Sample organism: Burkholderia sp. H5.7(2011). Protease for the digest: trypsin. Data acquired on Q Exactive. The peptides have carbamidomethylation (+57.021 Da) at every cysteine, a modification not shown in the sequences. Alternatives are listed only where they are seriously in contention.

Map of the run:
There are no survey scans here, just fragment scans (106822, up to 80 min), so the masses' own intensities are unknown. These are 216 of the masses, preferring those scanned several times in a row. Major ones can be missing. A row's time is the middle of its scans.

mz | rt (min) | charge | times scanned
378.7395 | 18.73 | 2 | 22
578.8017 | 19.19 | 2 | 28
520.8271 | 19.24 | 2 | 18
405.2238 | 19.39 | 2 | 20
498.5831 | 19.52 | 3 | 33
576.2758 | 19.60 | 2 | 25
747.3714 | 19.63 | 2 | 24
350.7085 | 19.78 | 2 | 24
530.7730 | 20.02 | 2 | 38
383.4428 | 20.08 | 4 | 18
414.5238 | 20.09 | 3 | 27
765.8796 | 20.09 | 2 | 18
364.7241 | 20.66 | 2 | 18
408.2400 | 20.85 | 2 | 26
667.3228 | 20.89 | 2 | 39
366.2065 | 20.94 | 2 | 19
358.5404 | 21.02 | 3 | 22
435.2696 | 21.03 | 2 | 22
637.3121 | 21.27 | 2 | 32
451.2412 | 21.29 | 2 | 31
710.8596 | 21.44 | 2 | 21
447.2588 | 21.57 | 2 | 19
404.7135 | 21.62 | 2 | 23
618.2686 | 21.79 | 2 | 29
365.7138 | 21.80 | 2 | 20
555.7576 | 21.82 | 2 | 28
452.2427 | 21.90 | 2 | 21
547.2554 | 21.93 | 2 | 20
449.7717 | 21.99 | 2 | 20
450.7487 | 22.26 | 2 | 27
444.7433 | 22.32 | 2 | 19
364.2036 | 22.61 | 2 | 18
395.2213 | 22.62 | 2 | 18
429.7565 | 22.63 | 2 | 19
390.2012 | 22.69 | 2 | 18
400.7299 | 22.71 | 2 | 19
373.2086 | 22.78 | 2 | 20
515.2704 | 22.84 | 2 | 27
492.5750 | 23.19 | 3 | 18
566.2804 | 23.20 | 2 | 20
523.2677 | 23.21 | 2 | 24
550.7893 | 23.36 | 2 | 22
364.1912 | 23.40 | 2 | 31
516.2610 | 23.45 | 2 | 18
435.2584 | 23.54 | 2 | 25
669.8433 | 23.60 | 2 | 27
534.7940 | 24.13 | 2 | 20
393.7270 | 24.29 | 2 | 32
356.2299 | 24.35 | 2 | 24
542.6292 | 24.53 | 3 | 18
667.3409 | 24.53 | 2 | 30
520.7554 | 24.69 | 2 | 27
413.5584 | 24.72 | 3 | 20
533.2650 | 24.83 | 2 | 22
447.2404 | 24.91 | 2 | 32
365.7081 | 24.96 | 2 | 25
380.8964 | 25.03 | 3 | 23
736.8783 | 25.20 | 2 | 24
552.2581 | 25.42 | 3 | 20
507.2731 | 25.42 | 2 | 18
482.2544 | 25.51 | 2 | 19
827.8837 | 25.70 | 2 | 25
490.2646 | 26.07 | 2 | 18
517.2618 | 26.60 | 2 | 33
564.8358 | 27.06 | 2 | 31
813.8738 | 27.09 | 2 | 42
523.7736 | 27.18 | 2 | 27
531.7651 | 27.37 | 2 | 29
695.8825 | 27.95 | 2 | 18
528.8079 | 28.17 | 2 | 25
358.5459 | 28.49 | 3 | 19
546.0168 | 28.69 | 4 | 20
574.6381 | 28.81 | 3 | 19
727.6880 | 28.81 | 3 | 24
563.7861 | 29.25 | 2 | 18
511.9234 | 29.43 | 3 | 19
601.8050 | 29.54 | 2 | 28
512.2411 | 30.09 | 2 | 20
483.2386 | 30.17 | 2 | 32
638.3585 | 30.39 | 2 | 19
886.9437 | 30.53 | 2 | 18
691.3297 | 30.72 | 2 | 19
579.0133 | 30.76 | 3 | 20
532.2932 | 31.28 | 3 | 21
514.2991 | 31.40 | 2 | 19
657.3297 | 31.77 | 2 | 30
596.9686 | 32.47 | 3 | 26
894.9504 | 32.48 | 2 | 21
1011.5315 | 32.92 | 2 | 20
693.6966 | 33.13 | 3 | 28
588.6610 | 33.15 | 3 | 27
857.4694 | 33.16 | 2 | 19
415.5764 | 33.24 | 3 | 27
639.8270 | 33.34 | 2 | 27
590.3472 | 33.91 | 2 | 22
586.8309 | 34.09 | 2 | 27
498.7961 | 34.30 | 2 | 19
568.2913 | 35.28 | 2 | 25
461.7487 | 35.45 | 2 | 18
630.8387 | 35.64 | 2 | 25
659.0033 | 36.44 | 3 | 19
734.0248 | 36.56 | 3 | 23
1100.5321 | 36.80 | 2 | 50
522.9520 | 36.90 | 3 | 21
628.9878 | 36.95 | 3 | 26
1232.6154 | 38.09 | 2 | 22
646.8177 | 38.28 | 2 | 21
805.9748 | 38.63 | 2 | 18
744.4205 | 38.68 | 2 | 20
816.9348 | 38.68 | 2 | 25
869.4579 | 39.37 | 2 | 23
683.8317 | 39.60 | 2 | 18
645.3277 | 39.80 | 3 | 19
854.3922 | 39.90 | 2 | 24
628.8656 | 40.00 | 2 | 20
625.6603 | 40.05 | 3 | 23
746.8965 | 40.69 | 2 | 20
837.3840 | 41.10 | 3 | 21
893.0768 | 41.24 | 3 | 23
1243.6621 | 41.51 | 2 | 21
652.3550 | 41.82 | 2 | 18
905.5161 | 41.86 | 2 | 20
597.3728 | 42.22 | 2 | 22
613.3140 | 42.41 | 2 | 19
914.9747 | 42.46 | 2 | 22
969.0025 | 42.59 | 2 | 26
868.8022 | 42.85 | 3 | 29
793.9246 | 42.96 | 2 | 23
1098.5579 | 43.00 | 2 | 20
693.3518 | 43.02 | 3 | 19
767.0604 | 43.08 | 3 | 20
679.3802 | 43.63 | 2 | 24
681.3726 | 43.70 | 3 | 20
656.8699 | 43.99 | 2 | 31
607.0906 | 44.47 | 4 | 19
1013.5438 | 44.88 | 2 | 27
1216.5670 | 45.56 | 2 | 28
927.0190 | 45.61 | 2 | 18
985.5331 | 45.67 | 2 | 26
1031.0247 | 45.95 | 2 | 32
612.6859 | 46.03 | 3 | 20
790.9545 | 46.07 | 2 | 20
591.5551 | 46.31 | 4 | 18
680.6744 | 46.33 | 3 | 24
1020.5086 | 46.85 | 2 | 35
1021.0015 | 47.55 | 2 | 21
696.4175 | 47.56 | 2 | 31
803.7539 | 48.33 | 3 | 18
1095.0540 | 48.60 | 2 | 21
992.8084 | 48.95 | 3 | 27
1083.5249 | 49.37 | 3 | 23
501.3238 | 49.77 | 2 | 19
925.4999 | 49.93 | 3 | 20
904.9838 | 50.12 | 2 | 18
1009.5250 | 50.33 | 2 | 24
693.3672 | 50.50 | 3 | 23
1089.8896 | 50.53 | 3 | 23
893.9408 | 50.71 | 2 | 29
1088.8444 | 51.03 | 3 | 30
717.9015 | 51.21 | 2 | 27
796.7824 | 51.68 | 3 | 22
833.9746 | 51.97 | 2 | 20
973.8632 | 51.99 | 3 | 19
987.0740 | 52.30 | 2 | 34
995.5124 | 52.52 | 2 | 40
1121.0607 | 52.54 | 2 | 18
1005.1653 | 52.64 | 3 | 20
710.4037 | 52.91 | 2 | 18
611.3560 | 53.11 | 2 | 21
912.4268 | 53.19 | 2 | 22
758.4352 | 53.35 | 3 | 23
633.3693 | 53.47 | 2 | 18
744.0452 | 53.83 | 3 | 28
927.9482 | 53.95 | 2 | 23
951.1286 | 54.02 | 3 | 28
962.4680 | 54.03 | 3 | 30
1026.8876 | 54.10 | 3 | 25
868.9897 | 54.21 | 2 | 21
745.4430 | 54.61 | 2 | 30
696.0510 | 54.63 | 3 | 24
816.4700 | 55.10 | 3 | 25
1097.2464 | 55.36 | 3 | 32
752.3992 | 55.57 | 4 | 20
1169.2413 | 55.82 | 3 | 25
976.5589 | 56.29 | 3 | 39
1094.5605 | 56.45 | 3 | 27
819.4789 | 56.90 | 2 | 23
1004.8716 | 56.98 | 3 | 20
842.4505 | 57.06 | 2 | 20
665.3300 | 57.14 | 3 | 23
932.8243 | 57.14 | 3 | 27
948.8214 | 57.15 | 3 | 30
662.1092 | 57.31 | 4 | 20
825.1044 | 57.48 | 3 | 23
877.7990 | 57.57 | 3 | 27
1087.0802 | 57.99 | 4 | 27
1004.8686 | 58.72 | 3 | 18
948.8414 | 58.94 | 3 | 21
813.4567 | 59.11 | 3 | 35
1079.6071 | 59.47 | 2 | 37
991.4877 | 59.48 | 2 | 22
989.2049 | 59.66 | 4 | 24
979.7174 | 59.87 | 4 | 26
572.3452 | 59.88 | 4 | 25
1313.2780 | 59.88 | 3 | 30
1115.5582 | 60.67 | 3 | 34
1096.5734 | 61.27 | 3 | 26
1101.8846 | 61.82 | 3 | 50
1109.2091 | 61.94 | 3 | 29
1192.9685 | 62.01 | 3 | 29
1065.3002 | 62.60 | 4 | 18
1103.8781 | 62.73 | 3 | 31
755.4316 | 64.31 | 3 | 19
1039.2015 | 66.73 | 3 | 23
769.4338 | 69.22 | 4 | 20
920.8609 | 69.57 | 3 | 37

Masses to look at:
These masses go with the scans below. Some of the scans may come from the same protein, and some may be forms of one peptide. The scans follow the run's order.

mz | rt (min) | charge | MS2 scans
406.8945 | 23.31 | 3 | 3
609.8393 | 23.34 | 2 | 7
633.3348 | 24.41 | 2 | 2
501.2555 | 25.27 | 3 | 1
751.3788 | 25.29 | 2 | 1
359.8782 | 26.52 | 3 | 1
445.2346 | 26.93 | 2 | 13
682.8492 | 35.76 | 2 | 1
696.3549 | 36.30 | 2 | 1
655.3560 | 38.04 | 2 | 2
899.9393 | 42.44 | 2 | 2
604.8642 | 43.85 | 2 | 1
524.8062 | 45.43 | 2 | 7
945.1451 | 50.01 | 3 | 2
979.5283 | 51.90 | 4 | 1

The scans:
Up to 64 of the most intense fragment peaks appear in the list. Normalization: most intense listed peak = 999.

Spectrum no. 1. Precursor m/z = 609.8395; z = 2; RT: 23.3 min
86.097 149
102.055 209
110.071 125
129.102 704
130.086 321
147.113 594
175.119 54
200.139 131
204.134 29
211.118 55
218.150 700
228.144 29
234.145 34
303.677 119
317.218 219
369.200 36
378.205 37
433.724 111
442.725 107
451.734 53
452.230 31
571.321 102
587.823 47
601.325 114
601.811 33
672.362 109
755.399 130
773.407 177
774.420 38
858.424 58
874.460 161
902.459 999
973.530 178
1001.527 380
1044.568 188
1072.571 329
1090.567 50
Suggested sequence: ARETLTTEVAK (99%)
Interpreted peaks:
- 902.459: b8
- 129.102: y1-H2O
- 218.150: y2
- 147.113: y1
- 1001.527: b9
- 1072.571: b10
- 130.086: y1-NH3
- 317.218: y3
- 102.055: imm. E
- 1044.568: a10
- 973.530: y9-H2O
- 773.407: b7
- 874.460: a8
- 86.097: imm. L/I
- 200.139: y2-H2O
- 755.399: b7-H2O
- 601.325: precursor-NH3++
- 672.362: b6
- 442.725: b8-H2O++
- 571.321: b5
- 211.118: b2-NH3
- 451.734: b8++
- 378.205: b7-H2O++
- 228.144: b2

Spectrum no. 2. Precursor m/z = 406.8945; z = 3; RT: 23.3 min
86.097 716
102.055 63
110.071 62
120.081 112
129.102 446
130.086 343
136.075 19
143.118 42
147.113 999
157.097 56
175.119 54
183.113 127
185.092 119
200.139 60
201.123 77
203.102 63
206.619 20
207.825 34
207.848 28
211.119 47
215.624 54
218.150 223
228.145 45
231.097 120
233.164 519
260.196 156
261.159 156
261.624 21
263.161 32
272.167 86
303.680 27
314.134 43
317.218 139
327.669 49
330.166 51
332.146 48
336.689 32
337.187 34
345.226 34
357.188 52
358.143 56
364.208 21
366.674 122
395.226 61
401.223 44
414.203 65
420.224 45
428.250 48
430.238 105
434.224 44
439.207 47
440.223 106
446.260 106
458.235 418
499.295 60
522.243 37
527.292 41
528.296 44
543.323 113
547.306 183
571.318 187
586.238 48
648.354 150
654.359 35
Same neutral mass as scan 1, in a different charge state and at about the same time. Recurring here: that scan's b2, b5, y1, y2 and y3.
Suggested sequence: ARETLTTEVAK (99%)
Interpreted peaks:
- 147.113: y1
- 86.097: imm. L/I
- 129.102: y1-H2O
- 458.235: b4
- 130.086: y1-NH3
- 218.150: y2
- 571.318: b5
- 547.306: y5
- 648.354: y6
- 317.218: y3
- 231.097: int(ET)
- 185.092: int(TT-H2O)
- 543.323: a5
- 440.223: b4-H2O
- 446.260: y4
- 430.238: a4
- 201.123: y2-NH3
- 102.055: imm. E
- 203.102: int(TT)
- 200.139: y2-H2O
- 357.188: b3
- 330.166: int(TEV)
- 332.146: int(TTE)
- 428.250: y4-H2O
- 211.119: b2-NH3
- 228.145: b2
- 314.134: int(TTE-H2O)
- 654.359: b6-H2O
- 336.689: b6++

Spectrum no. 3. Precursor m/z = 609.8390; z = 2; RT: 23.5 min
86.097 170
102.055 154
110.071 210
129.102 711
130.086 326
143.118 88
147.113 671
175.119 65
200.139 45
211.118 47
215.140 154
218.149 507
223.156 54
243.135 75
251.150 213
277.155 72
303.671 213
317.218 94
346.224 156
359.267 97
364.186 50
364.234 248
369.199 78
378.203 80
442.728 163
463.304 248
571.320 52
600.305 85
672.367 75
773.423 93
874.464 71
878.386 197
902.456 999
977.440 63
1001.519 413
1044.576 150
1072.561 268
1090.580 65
Same precursor as scan 1 and at about the same time. The peaks in common include that scan's b5, b6, b8, b9, b10, y1, y2 and y3.
Suggested sequence: ARETLTTEVAK (99%)
Interpreted peaks:
- 902.456: b8
- 129.102: y1-H2O
- 147.113: y1
- 218.149: y2
- 1001.519: b9
- 130.086: y1-NH3
- 1072.561: b10
- 86.097: imm. L/I
- 442.728: b8-H2O++
- 215.140: int(TL)
- 102.055: imm. E
- 317.218: y3
- 378.203: b7-H2O++
- 672.367: b6
- 277.155: b5-H2O++
- 874.464: a8
- 571.320: b5
- 211.118: b2-NH3
- 200.139: y2-H2O

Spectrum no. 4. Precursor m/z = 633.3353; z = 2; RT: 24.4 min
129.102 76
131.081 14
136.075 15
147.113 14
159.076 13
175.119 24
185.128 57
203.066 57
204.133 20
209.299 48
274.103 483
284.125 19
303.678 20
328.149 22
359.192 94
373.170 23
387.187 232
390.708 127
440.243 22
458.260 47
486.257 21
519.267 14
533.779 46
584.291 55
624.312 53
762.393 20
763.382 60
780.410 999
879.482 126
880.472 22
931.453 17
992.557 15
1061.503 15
Suggested sequence: SDALVPVNHASR (99%)
Interpreted peaks:
- 780.410: y7
- 274.103: b3
- 387.187: b4
- 390.708: y7++
- 879.482: y8
- 359.192: a4
- 763.382: y7-NH3
- 203.066: b2
- 185.128: int(AL)
- 584.291: y5
- 458.260: a5
- 175.119: y1
- 440.243: y8++
- 486.257: b5
- 762.393: y7-H2O
- 992.557: y9
- 131.081: int(AS-CO)
- 519.267: int(PVNHA)
- 159.076: int(AS)

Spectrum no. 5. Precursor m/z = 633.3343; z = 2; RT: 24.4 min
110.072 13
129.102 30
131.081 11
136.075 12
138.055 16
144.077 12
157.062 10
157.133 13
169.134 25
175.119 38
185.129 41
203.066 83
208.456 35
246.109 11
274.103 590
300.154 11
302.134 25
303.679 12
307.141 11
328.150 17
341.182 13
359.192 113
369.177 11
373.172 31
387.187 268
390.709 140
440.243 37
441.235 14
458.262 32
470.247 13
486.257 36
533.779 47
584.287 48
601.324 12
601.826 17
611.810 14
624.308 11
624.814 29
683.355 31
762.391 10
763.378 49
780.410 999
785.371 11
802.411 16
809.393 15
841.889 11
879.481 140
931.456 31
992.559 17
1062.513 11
Same precursor as scan 4 and at about the same time. Shared peaks include scan 4's b5, y1, y5, y7, y7++, y8, y8++ and y9.
Suggested sequence: SDALVPVNHASR (99%)
Interpreted peaks:
- 780.410: y7
- 274.103: b3
- 387.187: b4
- 390.709: y7++
- 879.481: y8
- 359.192: a4
- 203.066: b2
- 763.378: y7-NH3
- 584.287: y5
- 185.129: int(AL)
- 175.119: y1
- 440.243: y8++
- 486.257: b5
- 458.262: a5
- 683.355: y6
- 624.814: precursor-NH3++
- 992.559: y9
- 110.072: imm. H
- 157.133: int(AL-CO)
- 470.247: y4
- 300.154: int(DAL)
- 246.109: a3
- 369.177: b4-H2O
- 762.391: y7-H2O

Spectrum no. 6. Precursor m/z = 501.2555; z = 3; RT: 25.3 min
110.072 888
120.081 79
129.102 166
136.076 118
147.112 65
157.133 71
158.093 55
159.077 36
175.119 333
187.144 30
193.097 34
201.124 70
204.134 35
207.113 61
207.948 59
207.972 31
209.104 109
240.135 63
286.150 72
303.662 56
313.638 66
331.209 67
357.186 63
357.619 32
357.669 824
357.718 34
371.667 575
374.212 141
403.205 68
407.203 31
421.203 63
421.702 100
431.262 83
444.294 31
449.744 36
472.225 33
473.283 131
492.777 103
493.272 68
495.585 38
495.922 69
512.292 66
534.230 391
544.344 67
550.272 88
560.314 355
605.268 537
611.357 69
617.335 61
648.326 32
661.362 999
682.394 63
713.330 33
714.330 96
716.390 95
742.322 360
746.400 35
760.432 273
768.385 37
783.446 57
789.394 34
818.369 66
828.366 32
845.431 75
Suggested sequence: FRDDAHVTSVAQR (99%)
Interpreted peaks:
- 661.362: y6
- 110.072: imm. H
- 371.667: b6++
- 605.268: b5
- 534.230: b4
- 742.322: b6
- 560.314: y5
- 175.119: y1
- 760.432: y7
- 374.212: y3
- 473.283: y4
- 209.104: int(AH)
- 714.330: a6
- 120.081: imm. F
- 286.150: y2-NH3
- 201.124: int(VT)
- 357.186: y3-NH3
- 421.203: b7++
- 158.093: y1-NH3

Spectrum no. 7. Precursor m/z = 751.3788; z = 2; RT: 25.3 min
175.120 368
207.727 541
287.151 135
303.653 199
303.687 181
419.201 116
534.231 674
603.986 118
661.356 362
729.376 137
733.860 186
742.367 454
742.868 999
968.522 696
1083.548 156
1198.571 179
Same neutral mass as scan 6, at another charge and at about the same time. Recurring here: that scan's b4, y1 and y6.
Suggested sequence: FRDDAHVTSVAQR (90%)
Interpreted peaks:
- 742.868: precursor-NH3++
- 968.522: y9
- 534.231: b4
- 742.367: precursor-H2O++
- 175.120: y1
- 661.356: y6
- 1198.571: y11
- 1083.548: y10
- 287.151: b2-NH3
- 419.201: b3

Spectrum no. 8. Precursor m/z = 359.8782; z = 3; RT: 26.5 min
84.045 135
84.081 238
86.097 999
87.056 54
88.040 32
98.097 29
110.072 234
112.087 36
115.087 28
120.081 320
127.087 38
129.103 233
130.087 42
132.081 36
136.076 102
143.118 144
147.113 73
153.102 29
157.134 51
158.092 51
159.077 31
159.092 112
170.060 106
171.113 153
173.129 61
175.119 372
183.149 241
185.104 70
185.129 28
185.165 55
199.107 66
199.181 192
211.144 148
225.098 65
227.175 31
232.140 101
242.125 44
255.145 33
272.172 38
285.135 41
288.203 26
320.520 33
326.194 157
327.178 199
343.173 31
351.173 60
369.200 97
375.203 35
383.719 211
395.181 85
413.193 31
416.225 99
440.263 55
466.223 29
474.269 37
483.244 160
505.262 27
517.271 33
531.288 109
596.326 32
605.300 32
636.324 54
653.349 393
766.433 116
Suggested sequence: TPLIGINHGR (99%)
Interpreted peaks:
- 86.097: imm. L/I
- 653.349: y6
- 175.119: y1
- 183.149: int(PL-CO)
- 110.072: imm. H
- 383.719: y7++
- 327.178: y6++
- 199.181: int(LI-CO)
- 483.244: y4
- 326.194: y9+++
- 171.113: a2
- 211.144: int(PL)
- 766.433: y7
- 232.140: y2
- 369.200: y3
- 185.104: y3++
- 199.107: b2
- 440.263: y8++
- 636.324: y6-NH3
- 87.056: imm. N
- 158.092: y1-NH3
- 242.125: y4++
- 112.087: imm. R-NH3
- 375.203: y7-NH3++
- 596.326: y5
- 227.175: int(LI)

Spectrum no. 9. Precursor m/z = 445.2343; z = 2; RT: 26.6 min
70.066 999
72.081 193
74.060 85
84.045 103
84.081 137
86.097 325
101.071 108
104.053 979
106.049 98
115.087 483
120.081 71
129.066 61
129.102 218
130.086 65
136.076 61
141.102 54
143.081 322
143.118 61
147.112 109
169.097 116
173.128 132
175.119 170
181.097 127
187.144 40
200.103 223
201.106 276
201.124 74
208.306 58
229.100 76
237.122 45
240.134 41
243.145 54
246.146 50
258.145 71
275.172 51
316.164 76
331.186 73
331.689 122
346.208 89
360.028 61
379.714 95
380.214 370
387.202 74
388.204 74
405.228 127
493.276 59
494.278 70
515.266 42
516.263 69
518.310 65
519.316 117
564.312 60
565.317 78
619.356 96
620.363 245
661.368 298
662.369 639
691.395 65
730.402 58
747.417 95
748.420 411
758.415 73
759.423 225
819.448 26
Suggested sequence: no confident match

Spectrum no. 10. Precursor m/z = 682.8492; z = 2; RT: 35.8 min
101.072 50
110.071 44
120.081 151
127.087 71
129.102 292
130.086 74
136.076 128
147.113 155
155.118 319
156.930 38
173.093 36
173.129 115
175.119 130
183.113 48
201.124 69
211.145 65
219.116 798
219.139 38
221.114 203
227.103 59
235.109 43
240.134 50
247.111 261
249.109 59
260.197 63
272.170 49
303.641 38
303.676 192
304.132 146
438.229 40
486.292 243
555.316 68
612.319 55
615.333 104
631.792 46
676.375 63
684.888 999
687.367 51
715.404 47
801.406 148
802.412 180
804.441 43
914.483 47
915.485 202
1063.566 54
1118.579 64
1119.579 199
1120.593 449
Suggested sequence: M[+15.9949]VGFINNSPELK (99%)
Interpreted peaks:
- 219.116: a2
- 129.102: y1-H2O
- 247.111: b2
- 486.292: y4
- 147.113: y1
- 120.081: imm. F
- 801.406: y7
- 304.132: b3
- 130.086: y1-NH3
- 555.316: y5-H2O
- 1118.579: y10
- 260.197: y2
- 687.367: y6
- 240.134: b3-CH4SO
- 183.113: b2-CH4SO

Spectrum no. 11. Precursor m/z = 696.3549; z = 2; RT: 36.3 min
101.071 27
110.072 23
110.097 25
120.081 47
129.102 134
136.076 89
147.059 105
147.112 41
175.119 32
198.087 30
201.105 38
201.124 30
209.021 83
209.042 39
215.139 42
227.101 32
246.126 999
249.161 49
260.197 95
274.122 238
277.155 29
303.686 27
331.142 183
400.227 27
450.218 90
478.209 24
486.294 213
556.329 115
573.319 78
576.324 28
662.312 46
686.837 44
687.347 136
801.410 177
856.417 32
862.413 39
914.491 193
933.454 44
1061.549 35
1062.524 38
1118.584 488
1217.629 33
Against scan 10, the neutral mass is about 27.01 Da heavier. The peaks in common include that scan's y1, y2, y4, y7 and y10. Moved by the same mass: scan 10's b2 to 274.122, b3 to 331.142.
Suggested sequence: [+43.0058]-MVGFINNSPELK (80%)
Interpreted peaks:
- 246.126: a2
- 1118.584: y10
- 274.122: b2
- 486.294: y4
- 914.491: y8
- 331.142: b3
- 801.410: y7
- 687.347: precursor-H2O++
- 129.102: y1-H2O
- 147.059: a1
- 260.197: y2
- 450.218: a4
- 573.319: y5
- 120.081: imm. F
- 147.112: y1
- 1061.549: y9
- 1217.629: y11
- 227.101: int(PE)
- 478.209: b4

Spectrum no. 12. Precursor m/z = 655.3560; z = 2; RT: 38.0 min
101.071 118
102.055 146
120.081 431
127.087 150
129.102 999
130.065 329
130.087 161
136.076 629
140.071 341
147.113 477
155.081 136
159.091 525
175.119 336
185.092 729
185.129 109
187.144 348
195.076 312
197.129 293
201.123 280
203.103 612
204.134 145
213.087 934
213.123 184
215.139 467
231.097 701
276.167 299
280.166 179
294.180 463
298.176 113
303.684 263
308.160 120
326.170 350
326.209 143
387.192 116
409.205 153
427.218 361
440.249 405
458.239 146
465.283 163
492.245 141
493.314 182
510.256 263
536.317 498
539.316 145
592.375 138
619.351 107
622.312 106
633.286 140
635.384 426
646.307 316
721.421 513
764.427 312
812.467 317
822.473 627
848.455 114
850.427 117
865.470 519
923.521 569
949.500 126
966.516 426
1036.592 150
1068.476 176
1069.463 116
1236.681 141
Suggested sequence: ETLTTEVAK[+43.0058]FK (90%)
Interpreted peaks:
- 129.102: y1-H2O
- 213.087: b2-H2O
- 231.097: b2
- 203.103: a2
- 865.470: y7
- 536.317: y4
- 147.113: y1
- 294.180: y2
- 120.081: imm. F
- 635.384: y5
- 966.516: y8
- 427.218: b4-H2O
- 326.170: b3-H2O
- 764.427: y6
- 276.167: y2-H2O
- 465.283: y3
- 130.087: y1-NH3
- 102.055: a1
- 949.500: y8-NH3
- 848.455: y7-NH3

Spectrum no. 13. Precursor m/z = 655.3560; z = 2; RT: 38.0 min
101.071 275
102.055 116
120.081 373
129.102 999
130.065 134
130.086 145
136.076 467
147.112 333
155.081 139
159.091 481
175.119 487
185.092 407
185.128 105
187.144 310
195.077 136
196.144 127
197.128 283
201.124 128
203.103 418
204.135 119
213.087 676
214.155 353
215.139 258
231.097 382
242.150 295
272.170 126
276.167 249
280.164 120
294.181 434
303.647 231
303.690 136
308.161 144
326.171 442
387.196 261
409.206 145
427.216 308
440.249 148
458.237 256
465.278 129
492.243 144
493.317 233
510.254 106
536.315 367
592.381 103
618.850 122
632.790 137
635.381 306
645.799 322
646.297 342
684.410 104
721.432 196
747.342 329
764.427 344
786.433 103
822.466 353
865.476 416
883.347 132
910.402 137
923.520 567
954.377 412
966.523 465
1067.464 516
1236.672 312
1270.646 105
Same precursor as scan 12 and at about the same time. Shared peaks include scan 12's y1, y2, y3, y4, y5, y6, y7 and y8.
Suggested sequence: ETLTTEVAK[+43.0058]FK (90%)
Interpreted peaks:
- 129.102: y1-H2O
- 213.087: b2-H2O
- 966.523: y8
- 326.171: b3-H2O
- 294.181: y2
- 203.103: a2
- 865.476: y7
- 231.097: b2
- 120.081: imm. F
- 536.315: y4
- 764.427: y6
- 147.112: y1
- 427.216: b4-H2O
- 635.381: y5
- 130.086: y1-NH3
- 465.278: y3
- 102.055: a1

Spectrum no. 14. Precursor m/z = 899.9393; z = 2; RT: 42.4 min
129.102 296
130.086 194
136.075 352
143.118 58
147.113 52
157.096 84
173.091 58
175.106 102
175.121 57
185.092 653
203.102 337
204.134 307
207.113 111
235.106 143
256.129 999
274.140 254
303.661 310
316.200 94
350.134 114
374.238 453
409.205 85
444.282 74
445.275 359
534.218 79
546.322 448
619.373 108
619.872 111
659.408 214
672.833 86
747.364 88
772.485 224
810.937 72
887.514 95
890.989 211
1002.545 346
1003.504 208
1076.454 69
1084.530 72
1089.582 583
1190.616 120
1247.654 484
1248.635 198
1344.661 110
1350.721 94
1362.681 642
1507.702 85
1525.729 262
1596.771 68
Suggested sequence: TTAYDGTSDDLLTAGLGK (99%)
Interpreted peaks:
- 256.129: b3-H2O
- 185.092: b2-H2O
- 1362.681: y14
- 1089.582: y11
- 1247.654: y13
- 374.238: y4
- 546.322: y6
- 445.275: y5
- 136.075: imm. Y
- 1002.545: y10
- 203.102: b2
- 204.134: y2
- 129.102: y1-H2O
- 1525.729: y15
- 274.140: b3
- 772.485: y8
- 659.408: y7
- 130.086: y1-NH3
- 235.106: int(AY)
- 1190.616: y12
- 350.134: int(AYD)
- 207.113: int(AY-CO)
- 1344.661: y14-H2O
- 175.106: a2
- 887.514: y9
- 672.833: y14-H2O++
- 1507.702: y15-H2O
- 534.218: b5-H2O
- 1596.771: y16
- 173.091: int(TA)
- 147.113: y1

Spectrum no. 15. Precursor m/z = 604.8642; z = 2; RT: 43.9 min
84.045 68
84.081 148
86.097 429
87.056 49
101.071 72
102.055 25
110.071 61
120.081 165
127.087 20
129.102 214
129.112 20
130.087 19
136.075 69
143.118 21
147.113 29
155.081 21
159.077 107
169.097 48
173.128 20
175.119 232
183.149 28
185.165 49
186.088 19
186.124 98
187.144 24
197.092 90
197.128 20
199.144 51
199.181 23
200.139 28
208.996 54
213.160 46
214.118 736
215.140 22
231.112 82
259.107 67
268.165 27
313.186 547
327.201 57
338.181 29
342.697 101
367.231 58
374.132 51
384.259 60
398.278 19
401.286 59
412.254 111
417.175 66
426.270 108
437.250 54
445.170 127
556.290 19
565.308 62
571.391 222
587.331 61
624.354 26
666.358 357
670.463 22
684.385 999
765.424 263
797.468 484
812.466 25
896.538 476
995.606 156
Suggested sequence: VNVVLPPIAMR (99%)
Interpreted peaks:
- 684.385: y6
- 214.118: b2
- 313.186: b3
- 797.468: y7
- 896.538: y8
- 86.097: imm. L/I
- 175.119: y1
- 995.606: y9
- 412.254: b4
- 426.270: int(NVVL)
- 342.697: y6++
- 186.124: a2
- 197.092: b2-NH3
- 587.331: y5
- 384.259: a4
- 199.144: int(VV)
- 185.165: int(VL-CO)
- 87.056: imm. N
- 213.160: int(VL)
- 129.112: imm. R

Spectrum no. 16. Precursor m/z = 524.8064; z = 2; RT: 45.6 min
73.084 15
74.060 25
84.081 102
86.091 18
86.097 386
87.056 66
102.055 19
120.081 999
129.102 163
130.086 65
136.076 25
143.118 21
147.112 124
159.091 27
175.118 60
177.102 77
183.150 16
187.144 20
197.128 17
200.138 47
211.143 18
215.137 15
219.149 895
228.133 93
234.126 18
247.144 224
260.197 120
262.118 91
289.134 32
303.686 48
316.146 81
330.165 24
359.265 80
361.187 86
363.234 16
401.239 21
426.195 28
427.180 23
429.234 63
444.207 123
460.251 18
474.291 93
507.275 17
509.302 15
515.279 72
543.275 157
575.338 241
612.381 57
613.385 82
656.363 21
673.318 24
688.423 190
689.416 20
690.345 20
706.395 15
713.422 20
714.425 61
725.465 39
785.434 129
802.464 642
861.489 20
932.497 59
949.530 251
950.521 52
Suggested sequence: VFNLTDVIK (99%)
Interpreted peaks:
- 120.081: imm. F
- 219.149: a2
- 802.464: y7
- 86.097: imm. L/I
- 949.530: y8
- 575.338: y5
- 247.144: b2
- 688.423: y6
- 129.102: y1-H2O
- 785.434: y7-NH3
- 147.112: y1
- 444.207: int(NLTD)
- 260.197: y2
- 84.081: imm. K-NH3
- 228.133: int(NL)
- 474.291: y4
- 262.118: int(FN)
- 361.187: b3
- 359.265: y3
- 87.056: imm. N
- 130.086: y1-NH3
- 429.234: int(LTDV)
- 200.138: int(NL-CO)
- 74.060: imm. T
- 673.318: b6-NH3
- 330.165: int(LTD)
- 187.144: int(LT-CO)
- 690.345: b6
- 197.128: int(LT-H2O)
- 215.137: int(LT)

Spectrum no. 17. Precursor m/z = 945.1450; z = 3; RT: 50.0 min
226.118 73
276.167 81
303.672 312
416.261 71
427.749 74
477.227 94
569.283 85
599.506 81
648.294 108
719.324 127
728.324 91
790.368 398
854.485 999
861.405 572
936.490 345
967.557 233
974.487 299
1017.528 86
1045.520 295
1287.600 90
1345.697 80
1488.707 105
Suggested sequence: YRPGDITTIAASVSNGGGAALAAAEQDTR (90%)
Interpreted peaks:
- 861.405: y8
- 790.368: y7
- 974.487: y9
- 1045.520: y10
- 719.324: y6
- 648.294: y5
- 1488.707: y16
- 1017.528: b9
- 276.167: y2
- 1345.697: b13

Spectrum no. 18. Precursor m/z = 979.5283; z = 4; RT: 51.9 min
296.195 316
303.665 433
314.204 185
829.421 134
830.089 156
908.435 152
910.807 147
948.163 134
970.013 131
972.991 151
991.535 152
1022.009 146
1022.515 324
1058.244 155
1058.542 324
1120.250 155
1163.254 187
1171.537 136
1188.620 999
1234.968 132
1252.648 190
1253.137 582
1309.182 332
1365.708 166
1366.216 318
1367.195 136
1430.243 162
Suggested sequence: IVTIEDAAELQLLQPHVVSLETRPENTEGLGGISQR with an M+2 precursor (55%)
Interpreted peaks:
- 1188.620: y22++
- 1309.182: y24++
- 1022.515: y19++ iso1
- 1366.216: y25++ iso1
- 296.195: b3-H2O
- 1252.648: y23++
- 314.204: b3
- 1365.708: y25++
- 910.807: y25+++
- 1022.009: y19++

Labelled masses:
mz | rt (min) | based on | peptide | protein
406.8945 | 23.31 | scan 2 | ARETLTTEVAK | Tellurite resistance TerB (A0A1B4PX27)
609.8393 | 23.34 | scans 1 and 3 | ARETLTTEVAK | Tellurite resistance TerB (A0A1B4PX27)
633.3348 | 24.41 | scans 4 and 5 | SDALVPVNHASR | D-(-)-3-hydroxybutyrate oligomer hydrolase (A0A119UVU7)
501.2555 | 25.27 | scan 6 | FRDDAHVTSVAQR | Pilus assembly protein CpaF (A0AAW3NKM3)
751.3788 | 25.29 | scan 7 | FRDDAHVTSVAQR | Pilus assembly protein CpaF (A0AAW3NKM3)
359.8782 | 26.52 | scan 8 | TPLIGINHGR | nadK
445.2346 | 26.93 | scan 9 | unknown | -
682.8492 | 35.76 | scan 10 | M[+15.9949]VGFINNSPELK | Tellurite resistance TerB (A0A1B4PX27)
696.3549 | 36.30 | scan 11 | [+43.0058]-MVGFINNSPELK (uncertain) | Tellurite resistance TerB (A0A1B4PX27), if the peptide is right
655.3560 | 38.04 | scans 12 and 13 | ETLTTEVAK[+43.0058]FK | Tellurite resistance TerB (A0A1B4PX27)
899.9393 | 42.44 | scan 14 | TTAYDGTSDDLLTAGLGK | a variant or close relative of D-(-)-3-hydroxybutyrate oligomer hydrolase (A0A119UVU7)
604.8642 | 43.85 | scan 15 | VNVVLPPIAMR | a variant or close relative of Pilus assembly protein CpaF (A0AAW3NKM3)
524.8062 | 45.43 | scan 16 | VFNLTDVIK | Tellurite resistance TerB (A0A1B4PX27)
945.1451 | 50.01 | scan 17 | YRPGDITTIAASVSNGGGAALAAAEQDTR | D-(-)-3-hydroxybutyrate oligomer hydrolase (A0A119UVU7)
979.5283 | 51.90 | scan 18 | IVTIEDAAELQLLQPHVVSLETRPENTEGLGGISQR with an M+2 precursor (uncertain) | Pilus assembly protein CpaF (A0AAW3NKM3), if the peptide is right

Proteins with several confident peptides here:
- Scans 1, 2, 3, 10, 12, 13 and 16: 4 peptides of Tellurite resistance TerB (WT26_20695, A0A1B4PX27, Burkholderia cepacia). These scans cover residues 12-24 and 54-74 of its 149 residues. Scan 11 may belong here too.
- Scans 4, 5, 14 and 17: 3 peptides of D-(-)-3-hydroxybutyrate oligomer hydrolase (WJ35_07820, A0A119UVU7, Burkholderia ubonensis) or of its close relatives.
- Scans 6, 7 and 15: 2 peptides of Pilus assembly protein CpaF (WK53_23240, A0AAW3NKM3, Burkholderia ubonensis) or of its close relatives. Scan 18 may belong here too.